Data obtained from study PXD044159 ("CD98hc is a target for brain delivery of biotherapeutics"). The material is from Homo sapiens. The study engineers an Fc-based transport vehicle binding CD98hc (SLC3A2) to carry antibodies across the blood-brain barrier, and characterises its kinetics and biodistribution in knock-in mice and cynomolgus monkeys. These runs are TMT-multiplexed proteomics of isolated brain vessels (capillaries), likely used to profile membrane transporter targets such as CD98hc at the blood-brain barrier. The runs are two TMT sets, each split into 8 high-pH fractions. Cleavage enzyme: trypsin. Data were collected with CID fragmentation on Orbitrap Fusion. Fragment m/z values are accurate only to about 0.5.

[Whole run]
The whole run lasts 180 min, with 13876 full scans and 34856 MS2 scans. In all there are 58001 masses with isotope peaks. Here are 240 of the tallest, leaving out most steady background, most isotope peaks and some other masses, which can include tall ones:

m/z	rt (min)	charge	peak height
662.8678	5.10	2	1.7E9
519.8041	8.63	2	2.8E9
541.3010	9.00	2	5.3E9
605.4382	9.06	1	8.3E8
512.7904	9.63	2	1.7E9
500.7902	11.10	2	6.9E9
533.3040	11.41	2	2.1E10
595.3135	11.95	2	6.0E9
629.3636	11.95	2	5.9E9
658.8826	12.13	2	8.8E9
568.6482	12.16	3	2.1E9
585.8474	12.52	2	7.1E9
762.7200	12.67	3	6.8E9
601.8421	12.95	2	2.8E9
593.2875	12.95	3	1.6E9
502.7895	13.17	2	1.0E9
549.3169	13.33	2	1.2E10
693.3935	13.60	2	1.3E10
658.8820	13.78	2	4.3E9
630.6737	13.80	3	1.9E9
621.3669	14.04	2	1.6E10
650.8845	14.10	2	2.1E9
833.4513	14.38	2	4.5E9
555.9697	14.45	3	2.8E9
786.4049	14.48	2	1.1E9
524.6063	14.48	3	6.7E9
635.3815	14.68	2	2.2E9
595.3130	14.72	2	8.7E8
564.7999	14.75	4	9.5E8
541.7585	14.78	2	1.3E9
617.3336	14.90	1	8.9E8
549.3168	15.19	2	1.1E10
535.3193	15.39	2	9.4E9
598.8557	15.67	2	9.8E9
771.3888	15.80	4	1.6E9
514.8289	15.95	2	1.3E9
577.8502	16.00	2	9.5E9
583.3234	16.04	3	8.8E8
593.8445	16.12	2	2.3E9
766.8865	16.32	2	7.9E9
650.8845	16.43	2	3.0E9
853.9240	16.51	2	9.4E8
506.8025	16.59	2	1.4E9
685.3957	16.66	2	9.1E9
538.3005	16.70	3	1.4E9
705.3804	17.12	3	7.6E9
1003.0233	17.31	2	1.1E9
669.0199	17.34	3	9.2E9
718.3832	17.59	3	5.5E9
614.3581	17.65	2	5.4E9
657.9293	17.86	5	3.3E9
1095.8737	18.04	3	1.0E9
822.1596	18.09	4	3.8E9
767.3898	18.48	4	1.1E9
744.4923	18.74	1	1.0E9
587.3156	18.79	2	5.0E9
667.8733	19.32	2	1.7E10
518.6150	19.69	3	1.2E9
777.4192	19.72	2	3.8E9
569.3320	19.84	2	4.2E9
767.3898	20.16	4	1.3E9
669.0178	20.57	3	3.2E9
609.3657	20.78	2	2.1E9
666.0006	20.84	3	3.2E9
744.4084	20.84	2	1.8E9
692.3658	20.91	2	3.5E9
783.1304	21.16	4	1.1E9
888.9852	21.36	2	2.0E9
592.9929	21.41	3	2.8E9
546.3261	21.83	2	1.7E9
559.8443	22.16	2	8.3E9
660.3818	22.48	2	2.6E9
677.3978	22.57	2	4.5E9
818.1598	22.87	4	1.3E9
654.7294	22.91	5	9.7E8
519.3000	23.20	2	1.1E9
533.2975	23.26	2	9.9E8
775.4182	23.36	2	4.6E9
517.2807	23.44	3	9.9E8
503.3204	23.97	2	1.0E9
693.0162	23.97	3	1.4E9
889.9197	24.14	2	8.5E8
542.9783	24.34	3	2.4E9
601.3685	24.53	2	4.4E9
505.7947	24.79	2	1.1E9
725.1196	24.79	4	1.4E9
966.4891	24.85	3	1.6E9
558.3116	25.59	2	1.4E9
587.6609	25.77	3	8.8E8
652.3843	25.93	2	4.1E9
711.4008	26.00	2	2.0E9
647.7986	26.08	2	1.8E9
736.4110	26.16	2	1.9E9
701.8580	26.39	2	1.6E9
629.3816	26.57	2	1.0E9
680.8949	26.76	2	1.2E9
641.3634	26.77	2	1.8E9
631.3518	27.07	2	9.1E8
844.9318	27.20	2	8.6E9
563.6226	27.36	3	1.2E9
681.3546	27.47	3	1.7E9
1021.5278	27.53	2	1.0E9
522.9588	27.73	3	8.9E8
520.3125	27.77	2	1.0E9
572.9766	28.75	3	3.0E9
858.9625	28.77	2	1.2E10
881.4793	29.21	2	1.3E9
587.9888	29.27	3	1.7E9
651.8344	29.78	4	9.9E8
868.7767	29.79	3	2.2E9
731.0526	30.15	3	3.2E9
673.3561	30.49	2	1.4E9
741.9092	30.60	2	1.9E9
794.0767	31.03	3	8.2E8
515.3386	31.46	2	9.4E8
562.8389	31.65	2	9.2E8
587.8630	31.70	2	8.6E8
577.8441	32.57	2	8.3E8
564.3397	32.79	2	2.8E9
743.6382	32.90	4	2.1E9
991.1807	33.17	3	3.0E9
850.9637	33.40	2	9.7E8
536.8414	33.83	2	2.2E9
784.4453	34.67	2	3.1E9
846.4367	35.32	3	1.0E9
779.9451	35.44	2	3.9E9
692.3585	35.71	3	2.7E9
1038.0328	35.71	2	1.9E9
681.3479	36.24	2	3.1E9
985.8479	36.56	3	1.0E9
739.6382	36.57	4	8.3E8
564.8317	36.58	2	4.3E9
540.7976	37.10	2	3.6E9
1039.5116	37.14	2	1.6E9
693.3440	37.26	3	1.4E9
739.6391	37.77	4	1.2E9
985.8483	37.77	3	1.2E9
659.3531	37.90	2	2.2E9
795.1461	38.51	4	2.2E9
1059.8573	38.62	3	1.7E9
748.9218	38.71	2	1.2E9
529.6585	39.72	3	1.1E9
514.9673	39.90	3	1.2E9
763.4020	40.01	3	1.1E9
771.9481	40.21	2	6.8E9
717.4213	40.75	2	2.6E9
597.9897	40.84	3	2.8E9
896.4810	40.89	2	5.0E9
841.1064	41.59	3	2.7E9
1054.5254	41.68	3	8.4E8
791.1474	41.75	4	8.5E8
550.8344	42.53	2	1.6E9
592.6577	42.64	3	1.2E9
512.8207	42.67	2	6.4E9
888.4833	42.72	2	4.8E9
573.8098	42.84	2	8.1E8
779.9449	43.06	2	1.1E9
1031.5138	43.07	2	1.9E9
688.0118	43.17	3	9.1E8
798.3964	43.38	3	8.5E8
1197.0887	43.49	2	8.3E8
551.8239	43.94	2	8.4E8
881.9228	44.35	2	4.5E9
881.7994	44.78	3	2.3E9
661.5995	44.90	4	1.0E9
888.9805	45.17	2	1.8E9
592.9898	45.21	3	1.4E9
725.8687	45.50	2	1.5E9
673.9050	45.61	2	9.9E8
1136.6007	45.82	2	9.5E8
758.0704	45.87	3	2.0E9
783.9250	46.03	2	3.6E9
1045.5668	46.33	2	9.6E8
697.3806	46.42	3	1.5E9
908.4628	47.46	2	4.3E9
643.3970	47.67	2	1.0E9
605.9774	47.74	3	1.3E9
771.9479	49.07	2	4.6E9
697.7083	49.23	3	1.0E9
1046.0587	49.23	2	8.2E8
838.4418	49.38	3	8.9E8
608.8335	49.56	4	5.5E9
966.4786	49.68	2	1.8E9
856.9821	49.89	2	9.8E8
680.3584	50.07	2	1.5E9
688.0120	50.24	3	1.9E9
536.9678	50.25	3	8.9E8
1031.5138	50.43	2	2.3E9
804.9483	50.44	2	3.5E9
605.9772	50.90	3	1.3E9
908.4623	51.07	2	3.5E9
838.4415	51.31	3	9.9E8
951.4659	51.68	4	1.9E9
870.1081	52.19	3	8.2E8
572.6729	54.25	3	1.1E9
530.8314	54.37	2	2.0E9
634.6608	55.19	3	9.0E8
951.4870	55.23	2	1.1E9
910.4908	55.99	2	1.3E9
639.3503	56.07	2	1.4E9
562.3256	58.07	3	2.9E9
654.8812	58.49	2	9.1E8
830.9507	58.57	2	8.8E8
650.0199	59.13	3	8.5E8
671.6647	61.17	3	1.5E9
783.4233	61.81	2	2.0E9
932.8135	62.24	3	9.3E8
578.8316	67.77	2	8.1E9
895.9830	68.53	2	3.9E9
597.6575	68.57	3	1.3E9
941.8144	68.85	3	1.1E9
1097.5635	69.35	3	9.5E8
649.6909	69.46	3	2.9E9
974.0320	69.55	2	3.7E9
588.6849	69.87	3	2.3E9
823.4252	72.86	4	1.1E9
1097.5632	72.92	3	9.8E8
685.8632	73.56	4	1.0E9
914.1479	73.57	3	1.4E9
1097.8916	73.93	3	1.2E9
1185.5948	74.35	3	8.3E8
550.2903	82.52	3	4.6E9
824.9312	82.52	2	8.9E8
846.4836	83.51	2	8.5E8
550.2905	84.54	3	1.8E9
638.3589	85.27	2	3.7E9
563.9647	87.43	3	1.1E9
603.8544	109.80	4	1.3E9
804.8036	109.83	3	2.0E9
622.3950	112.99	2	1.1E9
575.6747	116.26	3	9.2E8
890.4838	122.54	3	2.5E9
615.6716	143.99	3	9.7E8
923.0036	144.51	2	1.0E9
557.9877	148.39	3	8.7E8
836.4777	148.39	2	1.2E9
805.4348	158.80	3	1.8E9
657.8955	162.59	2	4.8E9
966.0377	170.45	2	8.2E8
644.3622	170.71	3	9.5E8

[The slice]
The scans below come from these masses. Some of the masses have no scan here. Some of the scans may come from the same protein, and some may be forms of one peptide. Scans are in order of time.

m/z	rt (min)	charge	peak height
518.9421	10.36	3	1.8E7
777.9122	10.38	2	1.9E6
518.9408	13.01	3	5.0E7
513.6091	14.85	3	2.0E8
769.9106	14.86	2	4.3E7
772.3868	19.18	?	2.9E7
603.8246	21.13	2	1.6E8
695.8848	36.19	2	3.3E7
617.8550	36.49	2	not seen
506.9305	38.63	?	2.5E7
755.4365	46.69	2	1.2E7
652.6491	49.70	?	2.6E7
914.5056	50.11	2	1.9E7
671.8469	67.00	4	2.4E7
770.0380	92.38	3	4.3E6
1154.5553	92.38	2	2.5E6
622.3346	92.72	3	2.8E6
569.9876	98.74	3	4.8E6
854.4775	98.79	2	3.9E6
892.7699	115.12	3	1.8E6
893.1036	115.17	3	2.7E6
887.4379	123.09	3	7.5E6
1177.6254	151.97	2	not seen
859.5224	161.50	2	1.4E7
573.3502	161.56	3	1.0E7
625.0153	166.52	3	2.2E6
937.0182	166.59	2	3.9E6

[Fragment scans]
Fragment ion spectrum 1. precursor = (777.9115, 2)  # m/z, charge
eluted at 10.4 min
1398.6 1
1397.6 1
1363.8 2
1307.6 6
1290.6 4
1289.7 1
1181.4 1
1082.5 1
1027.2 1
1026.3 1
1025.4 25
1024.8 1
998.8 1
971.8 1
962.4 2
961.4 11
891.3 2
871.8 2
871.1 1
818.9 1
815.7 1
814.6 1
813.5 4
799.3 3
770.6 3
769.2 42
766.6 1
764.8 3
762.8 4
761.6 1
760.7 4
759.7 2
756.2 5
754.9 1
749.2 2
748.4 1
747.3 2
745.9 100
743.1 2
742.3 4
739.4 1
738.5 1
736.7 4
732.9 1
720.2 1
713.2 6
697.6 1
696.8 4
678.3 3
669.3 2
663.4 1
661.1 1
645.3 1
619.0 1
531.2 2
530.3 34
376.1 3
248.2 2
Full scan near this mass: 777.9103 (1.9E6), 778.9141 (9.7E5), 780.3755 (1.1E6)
ID: (tmt)-GM(ox)AGGHGPDGPK(tmt), probability 98%
Source protein: Collagen alpha-2(V) chain (COL5A2, P05997)
Fragment annotation: 376.1 y1, 530.3 y3, 531.2 y3 M+1, 645.3 y4, 742.3 y5, 756.2 b6, 769.2 precursor-H2O 2+, 799.3 y6, 1025.4 b9, 1026.3 b9 M+1

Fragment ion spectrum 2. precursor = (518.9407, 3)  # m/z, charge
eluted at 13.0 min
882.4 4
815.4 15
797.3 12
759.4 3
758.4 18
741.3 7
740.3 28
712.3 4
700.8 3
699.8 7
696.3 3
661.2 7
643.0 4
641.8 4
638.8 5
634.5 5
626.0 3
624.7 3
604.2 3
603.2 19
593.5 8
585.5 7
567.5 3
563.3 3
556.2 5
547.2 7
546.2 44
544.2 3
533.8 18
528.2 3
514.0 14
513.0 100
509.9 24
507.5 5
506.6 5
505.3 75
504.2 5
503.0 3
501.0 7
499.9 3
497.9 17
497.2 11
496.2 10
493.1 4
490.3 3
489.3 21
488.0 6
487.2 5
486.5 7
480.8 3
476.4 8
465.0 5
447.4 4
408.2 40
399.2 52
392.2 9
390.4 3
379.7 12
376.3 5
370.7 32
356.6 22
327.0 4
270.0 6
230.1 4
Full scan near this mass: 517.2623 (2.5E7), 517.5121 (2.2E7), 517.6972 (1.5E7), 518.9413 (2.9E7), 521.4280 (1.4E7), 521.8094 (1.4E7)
ID: (tmt)-GMAGGHGPDGP(ox)K(tmt), probability 75%
Source protein: Collagen alpha-2(V) chain (COL5A2, P05997), if the peptide is right
Fragment annotation: 370.7 b6 2+, 376.3 y1, 379.7 y5 2+, 399.2 b7 2+, 408.2 y6 2+, 489.3 y2, 490.3 y2 M+1, 496.2 b9-H2O 2+ or y8-H2O 2+, 505.3 y8 2+ or b9 2+, 513.0 precursor-H2O 3+, 533.8 y9 2+ or b10 2+, 546.2 b4 or y3, 603.2 b5, 604.2 b5 M+1, 740.3 b6, 741.3 b6 M+1, 758.4 y5, 759.4 y5 M+1, 797.3 b7, 815.4 y6

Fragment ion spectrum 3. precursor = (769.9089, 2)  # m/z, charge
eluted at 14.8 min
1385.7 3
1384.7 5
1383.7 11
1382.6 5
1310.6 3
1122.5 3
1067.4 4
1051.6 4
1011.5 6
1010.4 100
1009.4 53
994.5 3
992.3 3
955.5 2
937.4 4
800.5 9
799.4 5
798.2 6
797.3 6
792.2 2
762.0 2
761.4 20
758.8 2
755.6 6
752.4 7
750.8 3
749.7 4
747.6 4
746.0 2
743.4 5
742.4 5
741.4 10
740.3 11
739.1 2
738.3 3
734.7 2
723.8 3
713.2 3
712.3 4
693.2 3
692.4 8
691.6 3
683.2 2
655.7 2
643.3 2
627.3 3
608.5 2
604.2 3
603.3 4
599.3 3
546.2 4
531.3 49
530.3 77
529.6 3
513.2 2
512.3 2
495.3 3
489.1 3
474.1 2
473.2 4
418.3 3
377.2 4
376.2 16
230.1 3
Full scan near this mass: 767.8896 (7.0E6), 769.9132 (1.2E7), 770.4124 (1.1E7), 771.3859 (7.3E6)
Relative to scan 1, the neutral mass is about 16.01 Da lighter. Recurring here: scan 1's y1, y3 and y5. Moved by the same mass: scan 1's b6 to 740.3, b9 to 1009.4.
ID: (tmt)-GMAGGHGPDGPK(tmt), probability 99%
Source protein: Collagen alpha-2(V) chain (COL5A2, P05997)
Fragment annotation: 376.2 y1, 377.2 y1 M+1, 473.2 y2, 489.1 b3, 512.3 y3-H2O, 513.2 y3-NH3, 530.3 y3, 546.2 b4, 603.3 b5, 627.3 y4-H2O, 712.3 a6, 740.3 b6, 742.4 y5, 797.3 b7, 1009.4 b9

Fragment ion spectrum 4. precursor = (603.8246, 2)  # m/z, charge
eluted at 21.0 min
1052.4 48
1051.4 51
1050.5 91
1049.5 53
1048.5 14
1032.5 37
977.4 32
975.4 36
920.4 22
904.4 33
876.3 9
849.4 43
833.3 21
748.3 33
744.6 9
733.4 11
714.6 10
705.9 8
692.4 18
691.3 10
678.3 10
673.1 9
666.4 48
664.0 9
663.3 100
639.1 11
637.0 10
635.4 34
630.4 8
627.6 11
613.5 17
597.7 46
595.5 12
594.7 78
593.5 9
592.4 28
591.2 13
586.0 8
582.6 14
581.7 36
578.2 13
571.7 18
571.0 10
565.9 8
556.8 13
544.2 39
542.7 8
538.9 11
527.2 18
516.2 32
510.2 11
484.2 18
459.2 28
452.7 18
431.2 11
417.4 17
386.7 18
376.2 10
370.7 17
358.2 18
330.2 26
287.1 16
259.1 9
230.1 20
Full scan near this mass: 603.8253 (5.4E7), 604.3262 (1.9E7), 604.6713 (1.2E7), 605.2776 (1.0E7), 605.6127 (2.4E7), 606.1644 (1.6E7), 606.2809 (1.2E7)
ID: (tmt)-GATGFPGSAGR, probability 99%
Source protein: Collagen alpha-2(V) chain (COL5A2, P05997)
Fragment annotation: 259.1 a1, 287.1 b1, 330.2 a2, 358.2 b2, 431.2 a3, 459.2 b3, 516.2 b4, 527.2 y6-NH3, 544.2 y6, 594.7 precursor-H2O 2+, 663.3 b5, 691.3 y7, 748.3 y8, 849.4 y9, 904.4 b8, 920.4 y10, 975.4 b9, 1032.5 b10

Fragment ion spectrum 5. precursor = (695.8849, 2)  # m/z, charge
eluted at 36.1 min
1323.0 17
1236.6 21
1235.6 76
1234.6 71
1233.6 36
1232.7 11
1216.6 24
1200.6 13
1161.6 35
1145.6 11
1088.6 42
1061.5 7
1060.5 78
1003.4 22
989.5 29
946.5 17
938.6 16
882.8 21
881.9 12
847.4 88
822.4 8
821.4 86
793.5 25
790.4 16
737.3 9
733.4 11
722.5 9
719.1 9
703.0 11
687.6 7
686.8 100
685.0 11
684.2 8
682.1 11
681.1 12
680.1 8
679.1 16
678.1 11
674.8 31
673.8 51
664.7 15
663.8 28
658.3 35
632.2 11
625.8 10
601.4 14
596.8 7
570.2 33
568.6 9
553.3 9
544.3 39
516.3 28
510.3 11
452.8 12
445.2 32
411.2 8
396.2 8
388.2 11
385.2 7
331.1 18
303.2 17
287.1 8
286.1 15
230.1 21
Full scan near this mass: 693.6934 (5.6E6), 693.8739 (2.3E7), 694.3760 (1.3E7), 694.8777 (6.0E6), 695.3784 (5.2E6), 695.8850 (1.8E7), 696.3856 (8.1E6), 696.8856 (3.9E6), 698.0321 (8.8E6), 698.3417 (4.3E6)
ID: (tmt)-TGGVGGYPAVGAR, probability 99%
Source protein: Rabphilin-3A (RPH3A, Q9Y2J0)
Fragment annotation: 286.1 y3-NH3 or y6 2+, 303.2 a1 or y3, 331.1 b1, 385.2 y4-NH3, 388.2 b2, 396.2 y8 2+, 445.2 b3, 516.3 a4, 544.3 b4, 553.3 y6-NH3, 570.2 y6, 601.4 b5, 658.3 b6, 686.8 precursor-H2O 2+, 733.4 y7, 790.4 y8, 821.4 b7, 822.4 b7 M+1, 847.4 y9, 946.5 y10, 989.5 b9, 1003.4 y11, 1060.5 y12, 1061.5 y12 M+1, 1088.6 b10, 1145.6 b11, 1216.6 b12

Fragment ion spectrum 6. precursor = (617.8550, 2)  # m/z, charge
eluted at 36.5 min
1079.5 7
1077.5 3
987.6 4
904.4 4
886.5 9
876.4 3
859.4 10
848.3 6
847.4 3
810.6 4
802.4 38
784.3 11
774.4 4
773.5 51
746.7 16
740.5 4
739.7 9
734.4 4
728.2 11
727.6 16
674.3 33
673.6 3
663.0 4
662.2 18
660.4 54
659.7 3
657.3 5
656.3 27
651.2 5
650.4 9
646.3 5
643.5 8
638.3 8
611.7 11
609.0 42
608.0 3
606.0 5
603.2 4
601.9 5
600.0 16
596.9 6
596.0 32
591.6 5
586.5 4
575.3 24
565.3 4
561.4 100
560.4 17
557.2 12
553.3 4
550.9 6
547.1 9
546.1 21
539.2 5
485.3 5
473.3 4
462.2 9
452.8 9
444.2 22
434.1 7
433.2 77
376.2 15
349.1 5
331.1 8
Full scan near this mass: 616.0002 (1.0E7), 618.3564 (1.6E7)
ID: C(cam)STILVQGK(tmt), probability 99%
Source protein: Sodium/potassium-transporting ATPase subunit alpha-2 (ATP1A2, P50993)
Fragment annotation: 331.1 b3-H2O, 349.1 b3, 376.2 y1, 433.2 y2, 434.1 y2 M+1, 444.2 b4-H2O, 462.2 b4, 557.2 b5-H2O, 561.4 y3, 575.3 b5, 609.0 precursor-H2O 2+, 643.5 y4-NH3, 646.3 a6, 656.3 b6-H2O, 657.3 b6-H2O M+1, 660.4 y4, 674.3 b6, 773.5 y5, 784.3 b7-H2O, 802.4 b7, 859.4 b8, 886.5 y6, 987.6 y7

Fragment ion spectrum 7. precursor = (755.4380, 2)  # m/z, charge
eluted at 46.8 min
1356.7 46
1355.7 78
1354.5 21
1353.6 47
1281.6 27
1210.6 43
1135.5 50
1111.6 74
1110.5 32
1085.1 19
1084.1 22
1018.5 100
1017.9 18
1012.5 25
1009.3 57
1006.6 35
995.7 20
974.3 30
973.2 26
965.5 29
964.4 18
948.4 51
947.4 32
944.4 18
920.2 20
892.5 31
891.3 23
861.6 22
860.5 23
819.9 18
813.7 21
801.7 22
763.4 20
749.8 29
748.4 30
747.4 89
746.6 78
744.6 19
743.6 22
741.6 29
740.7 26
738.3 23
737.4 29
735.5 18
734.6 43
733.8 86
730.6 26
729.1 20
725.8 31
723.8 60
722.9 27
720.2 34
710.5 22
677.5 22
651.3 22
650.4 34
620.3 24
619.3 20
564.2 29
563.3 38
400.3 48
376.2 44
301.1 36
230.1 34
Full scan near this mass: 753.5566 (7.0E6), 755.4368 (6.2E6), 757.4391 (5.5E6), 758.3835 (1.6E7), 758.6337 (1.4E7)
ID: (tmt)-AVYSIQNEK(tmt), probability 99%
Source protein: Phospholipid scramblase 4 (PLSCR4, Q9NRQ2)
Fragment annotation: 301.1 b1, 376.2 y1, 400.3 b2, 563.3 b3, 619.3 y3, 650.4 b4, 746.6 precursor-H2O 2+, 747.4 y4, 748.4 y4 M+1, 763.4 b5, 860.5 y5, 891.3 b6, 947.4 y6, 1110.5 y7

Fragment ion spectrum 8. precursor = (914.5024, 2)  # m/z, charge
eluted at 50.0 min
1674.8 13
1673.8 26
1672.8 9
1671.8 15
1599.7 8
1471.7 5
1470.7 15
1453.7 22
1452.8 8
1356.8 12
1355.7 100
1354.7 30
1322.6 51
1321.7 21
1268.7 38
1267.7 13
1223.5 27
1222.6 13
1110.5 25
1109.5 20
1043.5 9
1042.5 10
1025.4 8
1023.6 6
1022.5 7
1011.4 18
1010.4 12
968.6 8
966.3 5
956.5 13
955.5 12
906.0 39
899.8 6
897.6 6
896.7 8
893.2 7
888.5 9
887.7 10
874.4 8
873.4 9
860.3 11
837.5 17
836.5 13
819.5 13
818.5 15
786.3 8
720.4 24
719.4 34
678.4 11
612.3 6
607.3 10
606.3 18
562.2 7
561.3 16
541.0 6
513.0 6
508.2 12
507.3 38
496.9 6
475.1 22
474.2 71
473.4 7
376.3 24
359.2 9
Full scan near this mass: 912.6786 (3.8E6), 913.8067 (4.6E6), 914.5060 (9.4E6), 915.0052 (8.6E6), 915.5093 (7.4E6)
ID: (tmt)-EDSPQSHVLVMK(tmt), probability 99%
Source protein: Sodium/potassium-transporting ATPase subunit alpha-2 (ATP1A2, P50993)
Fragment annotation: 359.2 b1, 376.3 y1, 474.2 b2, 475.1 b2 M+1, 507.3 y2, 508.2 y2 M+1, 513.0 y7-H2O 2+, 561.3 b3, 562.2 b3 M+1, 606.3 y3, 607.3 y3 M+1, 678.4 y10 2+, 719.4 y4, 786.3 b5, 818.5 y5, 873.4 b6, 906.0 precursor-H2O 2+, 955.5 y6, 1010.4 b7, 1042.5 y7, 1109.5 b8, 1222.6 b9, 1267.7 y9, 1321.7 b10, 1354.7 y10

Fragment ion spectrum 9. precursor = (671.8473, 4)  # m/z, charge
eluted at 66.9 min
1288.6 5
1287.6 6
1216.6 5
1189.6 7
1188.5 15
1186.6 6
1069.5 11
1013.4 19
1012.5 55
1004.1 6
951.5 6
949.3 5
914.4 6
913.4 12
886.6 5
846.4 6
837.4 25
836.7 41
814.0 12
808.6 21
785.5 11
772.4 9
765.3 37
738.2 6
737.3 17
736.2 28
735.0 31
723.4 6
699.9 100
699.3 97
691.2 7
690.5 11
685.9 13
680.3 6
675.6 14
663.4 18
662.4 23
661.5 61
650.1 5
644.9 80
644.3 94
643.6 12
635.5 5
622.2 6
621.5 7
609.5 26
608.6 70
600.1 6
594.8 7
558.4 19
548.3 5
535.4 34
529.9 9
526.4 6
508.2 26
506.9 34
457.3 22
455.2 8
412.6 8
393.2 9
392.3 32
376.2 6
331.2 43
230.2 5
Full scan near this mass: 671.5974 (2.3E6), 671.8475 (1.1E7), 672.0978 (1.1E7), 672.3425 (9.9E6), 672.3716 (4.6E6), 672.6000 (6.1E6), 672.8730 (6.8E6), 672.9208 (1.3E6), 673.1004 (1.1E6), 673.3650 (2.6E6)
ID: no reliable match

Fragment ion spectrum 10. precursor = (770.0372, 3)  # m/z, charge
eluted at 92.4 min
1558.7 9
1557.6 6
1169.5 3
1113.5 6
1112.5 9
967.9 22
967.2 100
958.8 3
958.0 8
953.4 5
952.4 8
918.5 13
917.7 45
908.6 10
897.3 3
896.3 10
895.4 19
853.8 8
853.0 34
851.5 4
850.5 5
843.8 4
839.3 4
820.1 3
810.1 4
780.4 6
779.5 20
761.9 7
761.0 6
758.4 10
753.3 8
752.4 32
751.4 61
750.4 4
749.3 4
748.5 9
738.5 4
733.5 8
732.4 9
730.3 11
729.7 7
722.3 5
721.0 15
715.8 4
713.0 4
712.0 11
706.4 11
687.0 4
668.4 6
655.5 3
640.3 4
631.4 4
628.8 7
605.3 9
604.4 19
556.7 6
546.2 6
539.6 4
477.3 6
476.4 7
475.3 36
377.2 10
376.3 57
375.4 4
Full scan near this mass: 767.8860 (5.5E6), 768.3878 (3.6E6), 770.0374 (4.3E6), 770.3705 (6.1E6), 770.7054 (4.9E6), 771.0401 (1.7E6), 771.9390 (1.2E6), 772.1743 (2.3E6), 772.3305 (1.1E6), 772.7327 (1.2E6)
ID: (tmt)-GPC(cam)STYGC(cam)GSDSVFEVK(tmt), probability 99%
Source protein: Phospholipid scramblase 4 (PLSCR4, Q9NRQ2)
Fragment annotation: 376.3 y1, 377.2 y1 M+1, 475.3 y2, 476.4 y2 M+1, 556.7 b8 2+, 604.4 y3, 605.3 y3 M+1, 628.8 b10 2+, 631.4 b4, 721.0 b12-H2O 2+, 729.7 b12 2+, 732.4 b5, 751.4 y4, 752.4 y4 M+1, 779.5 b13 2+, 843.8 b14-H2O 2+, 850.5 y5, 853.0 b14 2+, 895.4 b6, 896.3 b6 M+1, 908.6 b15-H2O 2+, 917.7 b15 2+, 952.4 b7, 953.4 b7 M+1, 958.0 b16-H2O 2+, 967.2 b16 2+, 1112.5 b8, 1113.5 b8 M+1, 1169.5 b9, 1557.6 b13

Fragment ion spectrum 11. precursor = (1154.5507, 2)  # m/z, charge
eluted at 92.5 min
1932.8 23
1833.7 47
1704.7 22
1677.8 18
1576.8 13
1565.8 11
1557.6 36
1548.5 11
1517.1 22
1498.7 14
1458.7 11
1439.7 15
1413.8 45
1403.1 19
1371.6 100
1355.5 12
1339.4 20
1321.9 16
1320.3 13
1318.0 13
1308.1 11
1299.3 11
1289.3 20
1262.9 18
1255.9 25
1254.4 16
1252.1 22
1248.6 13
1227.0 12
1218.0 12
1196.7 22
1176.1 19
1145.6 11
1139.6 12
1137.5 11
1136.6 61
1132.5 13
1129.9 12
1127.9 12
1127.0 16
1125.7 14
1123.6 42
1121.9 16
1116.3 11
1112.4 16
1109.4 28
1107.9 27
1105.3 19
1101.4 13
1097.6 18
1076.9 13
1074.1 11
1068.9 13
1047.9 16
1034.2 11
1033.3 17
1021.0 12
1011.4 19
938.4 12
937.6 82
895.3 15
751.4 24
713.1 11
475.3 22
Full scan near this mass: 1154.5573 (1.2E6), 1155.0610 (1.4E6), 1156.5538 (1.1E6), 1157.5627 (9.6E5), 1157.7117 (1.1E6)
The same neutral mass as scan 10, at another charge and at about the same time. The peaks in common include that scan's b6, b8, b13, y2 and y4.
ID: (tmt)-GPC(cam)STYGC(cam)GSDSVFEVK(tmt), probability 99%
Source protein: Phospholipid scramblase 4 (PLSCR4, Q9NRQ2)
Fragment annotation: 475.3 y2, 751.4 y4, 895.3 b6, 937.6 y6, 938.4 y6 M+1, 1011.4 y16 2+, 1112.4 b8, 1139.6 y8, 1145.6 precursor-H2O 2+, 1196.7 y9, 1371.6 b11, 1413.8 y11, 1458.7 b12, 1557.6 b13, 1576.8 y12, 1677.8 y13, 1704.7 b14, 1833.7 b15, 1932.8 b16

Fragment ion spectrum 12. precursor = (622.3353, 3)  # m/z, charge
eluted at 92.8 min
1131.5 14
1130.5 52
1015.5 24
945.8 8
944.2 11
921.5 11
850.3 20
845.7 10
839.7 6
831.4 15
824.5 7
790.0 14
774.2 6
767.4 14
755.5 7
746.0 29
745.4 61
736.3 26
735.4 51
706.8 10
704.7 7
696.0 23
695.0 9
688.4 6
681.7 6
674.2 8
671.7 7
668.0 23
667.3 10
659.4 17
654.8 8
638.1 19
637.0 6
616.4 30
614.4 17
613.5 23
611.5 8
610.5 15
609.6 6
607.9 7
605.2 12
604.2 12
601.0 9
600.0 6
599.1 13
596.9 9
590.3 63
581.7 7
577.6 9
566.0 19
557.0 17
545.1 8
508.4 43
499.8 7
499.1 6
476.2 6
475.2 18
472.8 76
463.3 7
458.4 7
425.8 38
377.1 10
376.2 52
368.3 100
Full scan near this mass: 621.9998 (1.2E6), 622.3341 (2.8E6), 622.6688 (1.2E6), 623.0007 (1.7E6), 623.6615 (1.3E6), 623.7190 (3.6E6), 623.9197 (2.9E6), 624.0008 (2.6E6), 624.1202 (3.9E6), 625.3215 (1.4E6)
ID: (tmt)-PMDSNGLADPYVK(tmt), probability 99%
Source protein: Rabphilin-3A (RPH3A, Q9Y2J0)
Fragment annotation: 368.3 y4 2+, 376.2 y1, 377.1 y1 M+1, 425.8 y5 2+, 472.8 b7 2+, 475.2 y2, 476.2 y2 M+1, 508.4 b8 2+, 545.1 a3, 557.0 b9-H2O 2+, 566.0 b9 2+, 605.2 b10-H2O 2+, 616.4 precursor-H2O 3+, 696.0 b11 2+ or y11-NH3 2+, 735.4 y4, 736.3 y4 M+1, 745.4 b12 2+, 774.2 b5, 831.4 b6, 850.3 y5, 921.5 y6, 1015.5 b8, 1130.5 b9, 1131.5 b9 M+1

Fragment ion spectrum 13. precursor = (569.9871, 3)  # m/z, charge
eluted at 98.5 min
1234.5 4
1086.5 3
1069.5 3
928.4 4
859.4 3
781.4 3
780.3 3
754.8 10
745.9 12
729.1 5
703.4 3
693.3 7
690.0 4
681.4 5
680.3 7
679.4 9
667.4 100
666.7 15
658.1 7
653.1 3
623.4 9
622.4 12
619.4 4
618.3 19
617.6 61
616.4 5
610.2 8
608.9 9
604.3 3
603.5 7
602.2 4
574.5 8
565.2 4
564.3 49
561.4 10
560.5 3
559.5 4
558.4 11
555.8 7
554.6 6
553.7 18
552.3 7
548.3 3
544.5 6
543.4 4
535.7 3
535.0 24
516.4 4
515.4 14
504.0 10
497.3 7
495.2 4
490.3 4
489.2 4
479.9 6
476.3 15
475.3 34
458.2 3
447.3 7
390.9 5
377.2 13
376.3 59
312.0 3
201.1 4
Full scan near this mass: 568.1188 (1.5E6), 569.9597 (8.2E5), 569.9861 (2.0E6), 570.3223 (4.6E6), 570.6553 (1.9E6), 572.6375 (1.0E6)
ID: TVEGAGSIAAATGFVK(tmt), probability 99%
Source protein: Alpha-synuclein (SNCA, P37840)
Fragment annotation: 201.1 b2, 376.3 y1, 377.2 y1 M+1, 458.2 b5, 475.3 y2, 476.3 y2 M+1, 515.4 b12 2+, 535.0 b13-H2O 2+, 553.7 y9 2+, 564.3 precursor-H2O 3+, 602.2 b7, 617.6 b14 2+, 622.4 y3, 666.7 b15 2+, 679.4 y4, 690.0 y13 2+, 745.9 y14-NH3 2+ or y14-H2O 2+, 754.8 y14 2+, 928.4 b11, 1086.5 b13

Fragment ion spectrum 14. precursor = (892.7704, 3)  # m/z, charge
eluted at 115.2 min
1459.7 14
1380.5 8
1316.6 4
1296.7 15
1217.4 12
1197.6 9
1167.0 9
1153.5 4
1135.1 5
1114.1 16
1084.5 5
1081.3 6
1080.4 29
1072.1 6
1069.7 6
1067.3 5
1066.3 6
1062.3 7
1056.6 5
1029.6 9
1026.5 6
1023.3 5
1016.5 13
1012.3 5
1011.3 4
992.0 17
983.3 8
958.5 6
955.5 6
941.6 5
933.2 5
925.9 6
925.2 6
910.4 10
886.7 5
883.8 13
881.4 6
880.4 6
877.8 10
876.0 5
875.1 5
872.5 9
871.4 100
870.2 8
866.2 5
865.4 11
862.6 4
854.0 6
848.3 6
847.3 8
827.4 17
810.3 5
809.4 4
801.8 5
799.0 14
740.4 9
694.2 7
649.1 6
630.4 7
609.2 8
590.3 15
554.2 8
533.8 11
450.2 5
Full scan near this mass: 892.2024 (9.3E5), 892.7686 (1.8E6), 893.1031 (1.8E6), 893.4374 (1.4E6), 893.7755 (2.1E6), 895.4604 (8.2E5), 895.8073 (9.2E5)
ID: (tmt)-NPIWNETLVYHGITDEDM(ox)QR, probability 99%
Source protein: Rabphilin-3A (RPH3A, Q9Y2J0)
Fragment annotation: 450.2 y3, 554.2 b3, 609.2 y10 2+, 694.2 y5, 740.4 b4 or y12 2+, 799.0 b11 2+, 809.4 y6, 827.4 b12 2+, 847.3 y14 2+, 883.8 b13 2+, 910.4 y7, 955.5 a6, 992.0 b15 2+, 1023.3 y8, 1080.4 y9, 1081.3 y9 M+1, 1084.5 b7, 1114.1 b17 2+, 1167.0 y19 2+, 1197.6 b8, 1217.4 y10, 1296.7 b9, 1380.5 y11, 1459.7 b10

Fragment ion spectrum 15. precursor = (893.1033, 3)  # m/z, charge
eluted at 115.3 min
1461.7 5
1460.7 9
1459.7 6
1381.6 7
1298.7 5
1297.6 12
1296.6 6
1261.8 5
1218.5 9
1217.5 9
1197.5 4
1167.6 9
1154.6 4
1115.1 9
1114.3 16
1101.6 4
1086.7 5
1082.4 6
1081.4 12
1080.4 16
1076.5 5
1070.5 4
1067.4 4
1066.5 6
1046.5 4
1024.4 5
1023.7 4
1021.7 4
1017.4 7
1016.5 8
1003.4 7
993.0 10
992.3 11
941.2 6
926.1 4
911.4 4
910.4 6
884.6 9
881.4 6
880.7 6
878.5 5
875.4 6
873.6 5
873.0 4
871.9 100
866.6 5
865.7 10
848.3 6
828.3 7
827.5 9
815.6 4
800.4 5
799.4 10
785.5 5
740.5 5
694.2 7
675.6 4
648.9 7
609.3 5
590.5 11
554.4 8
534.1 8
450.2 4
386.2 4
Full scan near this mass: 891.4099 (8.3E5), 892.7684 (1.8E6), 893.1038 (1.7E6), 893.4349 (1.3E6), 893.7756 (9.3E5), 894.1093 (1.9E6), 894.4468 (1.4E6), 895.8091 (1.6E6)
ID: (tmt)-NPIWNETLVYHGITDEDM(ox)QR isolated at M+1, probability 85%
Source protein: Rabphilin-3A (RPH3A, Q9Y2J0)
Fragment annotation: 450.2 y3, 554.4 b3, 609.3 y10 2+, 694.2 y5, 827.5 b12 2+, 910.4 y7, 911.4 y7 M+1, 992.3 b15 2+, 1066.5 b7-H2O, 1067.4 b7-H2O M+1, 1080.4 y9, 1081.4 y9 M+1, 1114.3 b17 2+, 1197.5 b8, 1217.5 y10, 1296.6 b9, 1459.7 b10

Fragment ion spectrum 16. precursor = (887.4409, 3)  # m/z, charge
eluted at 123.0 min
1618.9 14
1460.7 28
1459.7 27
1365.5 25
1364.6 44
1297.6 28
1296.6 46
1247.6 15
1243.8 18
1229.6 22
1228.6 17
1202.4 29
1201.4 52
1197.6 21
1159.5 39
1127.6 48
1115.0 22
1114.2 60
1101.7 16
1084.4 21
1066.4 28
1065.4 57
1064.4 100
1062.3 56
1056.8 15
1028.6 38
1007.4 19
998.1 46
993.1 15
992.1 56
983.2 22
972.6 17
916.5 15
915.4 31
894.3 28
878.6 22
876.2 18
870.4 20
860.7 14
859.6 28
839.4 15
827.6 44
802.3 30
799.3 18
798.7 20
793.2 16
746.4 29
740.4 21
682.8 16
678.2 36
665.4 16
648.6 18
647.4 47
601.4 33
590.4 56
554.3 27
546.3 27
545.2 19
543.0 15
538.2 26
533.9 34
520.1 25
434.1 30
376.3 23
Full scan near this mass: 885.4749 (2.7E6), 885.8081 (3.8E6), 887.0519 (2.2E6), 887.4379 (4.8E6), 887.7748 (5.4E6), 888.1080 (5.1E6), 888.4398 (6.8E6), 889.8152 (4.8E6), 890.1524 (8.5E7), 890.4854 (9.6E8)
Relative to scan 14, the neutral mass is about 15.99 Da lighter. Recurring here: scan 14's b7, b8, b9, b10, b11 2+, b12 2+, b15 2+ and b17 2+. Shifted by that mass: scan 14's y3 to 434.1, y5 to 678.2, y6 to 793.2, y7 to 894.3, y8 to 1007.4.
ID: (tmt)-NPIWNETLVYHGITDEDMQR, probability 99%
Source protein: Rabphilin-3A (RPH3A, Q9Y2J0)
Fragment annotation: 434.1 y3, 554.3 b3, 601.4 y10 2+, 678.2 y5, 682.8 y11 2+, 740.4 b4, 793.2 y6, 799.3 b11 2+, 827.6 b12 2+, 839.4 y14 2+, 894.3 y7, 992.1 b15 2+, 1007.4 y8, 1056.8 b16 2+, 1064.4 y9, 1065.4 y9 M+1, 1084.4 b7, 1101.7 y18-H2O 2+, 1114.2 b17 2+, 1159.5 y19 2+, 1197.6 b8, 1201.4 y10, 1202.4 y10 M+1, 1243.8 b19 2+, 1296.6 b9, 1297.6 b9 M+1, 1364.6 y11, 1365.5 y11 M+1, 1459.7 b10, 1460.7 b10 M+1

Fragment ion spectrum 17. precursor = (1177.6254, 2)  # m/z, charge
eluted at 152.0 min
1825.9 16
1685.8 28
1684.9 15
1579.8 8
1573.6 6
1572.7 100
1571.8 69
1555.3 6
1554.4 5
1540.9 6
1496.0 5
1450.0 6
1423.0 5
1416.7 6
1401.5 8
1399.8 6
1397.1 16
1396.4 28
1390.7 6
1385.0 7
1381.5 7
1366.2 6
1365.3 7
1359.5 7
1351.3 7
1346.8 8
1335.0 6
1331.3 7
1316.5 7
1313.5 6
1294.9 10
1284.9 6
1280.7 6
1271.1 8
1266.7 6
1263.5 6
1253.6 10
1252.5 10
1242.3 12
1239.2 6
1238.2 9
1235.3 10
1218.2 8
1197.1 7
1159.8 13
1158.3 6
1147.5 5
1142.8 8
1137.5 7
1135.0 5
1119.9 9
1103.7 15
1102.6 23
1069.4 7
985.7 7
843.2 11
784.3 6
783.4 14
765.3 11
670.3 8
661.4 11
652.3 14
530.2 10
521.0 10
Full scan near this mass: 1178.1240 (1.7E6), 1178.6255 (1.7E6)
ID: SGLGELILPENEPGSSIMPGK(tmt), probability 70%
Source protein: Fumarate hydratase, mitochondrial (FH, P07954), if the peptide is right
Fragment annotation: 530.2 y3, 652.3 b7-H2O, 661.4 y4, 670.3 b7, 765.3 b8-H2O, 783.4 b8, 784.3 b8 M+1, 843.2 y14 2+, 1102.6 y9, 1103.7 y9 M+1, 1252.5 b12, 1253.6 b12 M+1, 1571.8 y13, 1684.9 y14

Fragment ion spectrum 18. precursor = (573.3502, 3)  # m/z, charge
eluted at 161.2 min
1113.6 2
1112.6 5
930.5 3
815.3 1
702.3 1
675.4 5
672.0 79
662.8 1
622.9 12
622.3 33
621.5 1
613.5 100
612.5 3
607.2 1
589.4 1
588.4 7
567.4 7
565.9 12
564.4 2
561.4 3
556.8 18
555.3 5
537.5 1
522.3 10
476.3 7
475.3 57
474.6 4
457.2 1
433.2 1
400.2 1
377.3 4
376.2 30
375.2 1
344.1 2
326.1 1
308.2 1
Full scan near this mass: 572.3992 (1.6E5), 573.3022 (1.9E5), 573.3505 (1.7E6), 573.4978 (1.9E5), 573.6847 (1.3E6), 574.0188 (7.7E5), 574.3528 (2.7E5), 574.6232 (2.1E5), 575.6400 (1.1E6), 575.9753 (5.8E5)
ID: (tmt)-ETELLDLSLVK(tmt), probability 99%
Source protein: 1-phosphatidylinositol 4,5-bisphosphate phosphodiesterase beta-1 (PLCB1, Q9NQ66)
Fragment annotation: 376.2 y1, 377.3 y1 M+1, 475.3 y2, 476.3 y2 M+1, 522.3 b7 2+, 561.4 a3, 567.4 precursor-H2O 3+, 588.4 y3, 613.5 b9-H2O 2+, 622.3 b9 2+, 672.0 b10 2+, 675.4 y4, 930.5 b6

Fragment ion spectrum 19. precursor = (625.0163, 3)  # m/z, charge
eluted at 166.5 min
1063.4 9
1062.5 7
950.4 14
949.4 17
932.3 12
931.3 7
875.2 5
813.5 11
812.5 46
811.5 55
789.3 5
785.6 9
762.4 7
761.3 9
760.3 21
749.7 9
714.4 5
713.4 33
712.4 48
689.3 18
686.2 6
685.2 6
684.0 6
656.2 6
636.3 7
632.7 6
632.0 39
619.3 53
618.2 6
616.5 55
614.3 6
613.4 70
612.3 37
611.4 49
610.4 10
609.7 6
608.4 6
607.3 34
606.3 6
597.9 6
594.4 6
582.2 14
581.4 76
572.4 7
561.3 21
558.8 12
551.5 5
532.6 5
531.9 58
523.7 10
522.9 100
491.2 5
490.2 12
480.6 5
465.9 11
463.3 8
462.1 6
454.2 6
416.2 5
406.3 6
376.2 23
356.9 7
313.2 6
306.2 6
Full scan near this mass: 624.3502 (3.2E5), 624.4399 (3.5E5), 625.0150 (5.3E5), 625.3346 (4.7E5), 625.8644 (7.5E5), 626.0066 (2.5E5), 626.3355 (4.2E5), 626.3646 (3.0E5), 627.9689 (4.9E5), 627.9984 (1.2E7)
ID: (tmt)-WDDDSTIVTPIILR, probability 99%
Source protein: 1-phosphatidylinositol 4,5-bisphosphate phosphodiesterase beta-1 (PLCB1, Q9NQ66)
Fragment annotation: 306.2 y5 2+, 356.9 y6 2+, 406.3 y7 2+, 416.2 b1, 522.9 b7-H2O 2+, 531.9 b7 2+, 581.4 b8 2+, 594.4 y5-NH3, 611.4 y5, 618.2 a3, 619.3 precursor-H2O 3+, 632.0 b9 2+, 712.4 y6, 811.5 y7, 931.3 b6-H2O, 949.4 b6, 1062.5 b7

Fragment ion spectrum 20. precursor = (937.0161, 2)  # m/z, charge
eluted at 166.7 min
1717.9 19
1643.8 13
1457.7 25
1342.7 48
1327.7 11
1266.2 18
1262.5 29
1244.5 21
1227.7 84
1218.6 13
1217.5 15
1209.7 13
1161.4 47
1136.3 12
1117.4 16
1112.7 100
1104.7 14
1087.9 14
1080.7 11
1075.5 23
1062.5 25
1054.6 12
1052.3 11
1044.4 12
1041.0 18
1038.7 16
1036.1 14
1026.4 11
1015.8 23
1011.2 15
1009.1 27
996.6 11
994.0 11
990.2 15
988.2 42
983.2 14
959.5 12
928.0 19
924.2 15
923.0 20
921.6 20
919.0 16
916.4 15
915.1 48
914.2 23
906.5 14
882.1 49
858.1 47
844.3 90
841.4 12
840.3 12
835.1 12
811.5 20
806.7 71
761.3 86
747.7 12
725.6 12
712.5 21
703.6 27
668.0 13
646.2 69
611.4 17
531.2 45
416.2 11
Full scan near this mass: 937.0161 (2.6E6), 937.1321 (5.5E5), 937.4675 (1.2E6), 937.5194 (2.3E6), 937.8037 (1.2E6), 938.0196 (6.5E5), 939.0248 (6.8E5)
The same neutral mass as scan 19, at another charge and at about the same time. Shared peaks include scan 19's b1, b7, y5, y6 and y7.
ID: (tmt)-WDDDSTIVTPIILR, probability 99%
Source protein: 1-phosphatidylinositol 4,5-bisphosphate phosphodiesterase beta-1 (PLCB1, Q9NQ66)
Fragment annotation: 416.2 b1, 531.2 b2, 611.4 y5, 646.2 b3, 712.5 y6, 761.3 b4, 811.5 y7, 928.0 precursor-H2O 2+, 1044.4 b7-H2O, 1062.5 b7, 1112.7 y10, 1161.4 b8, 1209.7 y11-H2O, 1227.7 y11, 1244.5 b9-H2O, 1262.5 b9, 1342.7 y12, 1457.7 y13

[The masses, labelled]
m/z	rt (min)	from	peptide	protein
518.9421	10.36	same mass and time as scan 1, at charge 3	(tmt)-GM(ox)AGGHGPDGPK(tmt)	COL5A2
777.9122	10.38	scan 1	(tmt)-GM(ox)AGGHGPDGPK(tmt)	COL5A2
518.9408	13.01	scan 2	(tmt)-GMAGGHGPDGP(ox)K(tmt) (uncertain)	COL5A2, if the peptide is right
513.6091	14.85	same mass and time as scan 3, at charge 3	(tmt)-GMAGGHGPDGPK(tmt)	COL5A2
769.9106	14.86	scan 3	(tmt)-GMAGGHGPDGPK(tmt)	COL5A2
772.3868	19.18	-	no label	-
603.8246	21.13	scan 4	(tmt)-GATGFPGSAGR	COL5A2
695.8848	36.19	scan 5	(tmt)-TGGVGGYPAVGAR	RPH3A
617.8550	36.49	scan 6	C(cam)STILVQGK(tmt)	ATP1A2
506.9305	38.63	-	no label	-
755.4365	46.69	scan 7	(tmt)-AVYSIQNEK(tmt)	PLSCR4
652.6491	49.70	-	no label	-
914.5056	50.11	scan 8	(tmt)-EDSPQSHVLVMK(tmt)	ATP1A2
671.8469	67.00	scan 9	no label	-
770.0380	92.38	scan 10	(tmt)-GPC(cam)STYGC(cam)GSDSVFEVK(tmt)	PLSCR4
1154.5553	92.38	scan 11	(tmt)-GPC(cam)STYGC(cam)GSDSVFEVK(tmt)	PLSCR4
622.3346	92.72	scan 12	(tmt)-PMDSNGLADPYVK(tmt)	RPH3A
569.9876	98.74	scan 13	TVEGAGSIAAATGFVK(tmt)	SNCA
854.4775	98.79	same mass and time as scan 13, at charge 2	TVEGAGSIAAATGFVK(tmt)	SNCA
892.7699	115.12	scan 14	(tmt)-NPIWNETLVYHGITDEDM(ox)QR	RPH3A
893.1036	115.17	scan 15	(tmt)-NPIWNETLVYHGITDEDM(ox)QR isolated at M+1	RPH3A
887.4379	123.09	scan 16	(tmt)-NPIWNETLVYHGITDEDMQR	RPH3A
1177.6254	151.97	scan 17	SGLGELILPENEPGSSIMPGK(tmt) (uncertain)	FH, if the peptide is right
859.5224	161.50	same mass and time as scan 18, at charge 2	(tmt)-ETELLDLSLVK(tmt)	PLCB1
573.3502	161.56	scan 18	(tmt)-ETELLDLSLVK(tmt)	PLCB1
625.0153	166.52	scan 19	(tmt)-WDDDSTIVTPIILR	PLCB1
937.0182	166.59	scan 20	(tmt)-WDDDSTIVTPIILR	PLCB1

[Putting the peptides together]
- Scans 1, 3 and 4: 2 peptides of Collagen alpha-2(V) chain (COL5A2, P05997). These scans cover residues 732-743 and 906-916 of its 1499 residues. Scan 2 may belong here too.
- Scans 5, 12, 14, 15 and 16: 3 peptides of Rabphilin-3A (RPH3A, Q9Y2J0). These scans cover residues 333-345, 421-433 and 456-475 of its 694 residues.
- Scans 6 and 8: 2 peptides of Sodium/potassium-transporting ATPase subunit alpha-2 (ATP1A2, P50993). These scans cover residues 494-505 and 515-523 of its 1020 residues.
- Scans 7, 10 and 11: 2 peptides of Phospholipid scramblase 4 (PLSCR4, Q9NRQ2). These scans cover residues 231-239 and 248-264 of its 329 residues.
- Scans 18, 19 and 20: 2 peptides of 1-phosphatidylinositol 4,5-bisphosphate phosphodiesterase beta-1 (PLCB1, Q9NQ66). These scans cover residues 31-44 and 60-70 of its 1216 residues.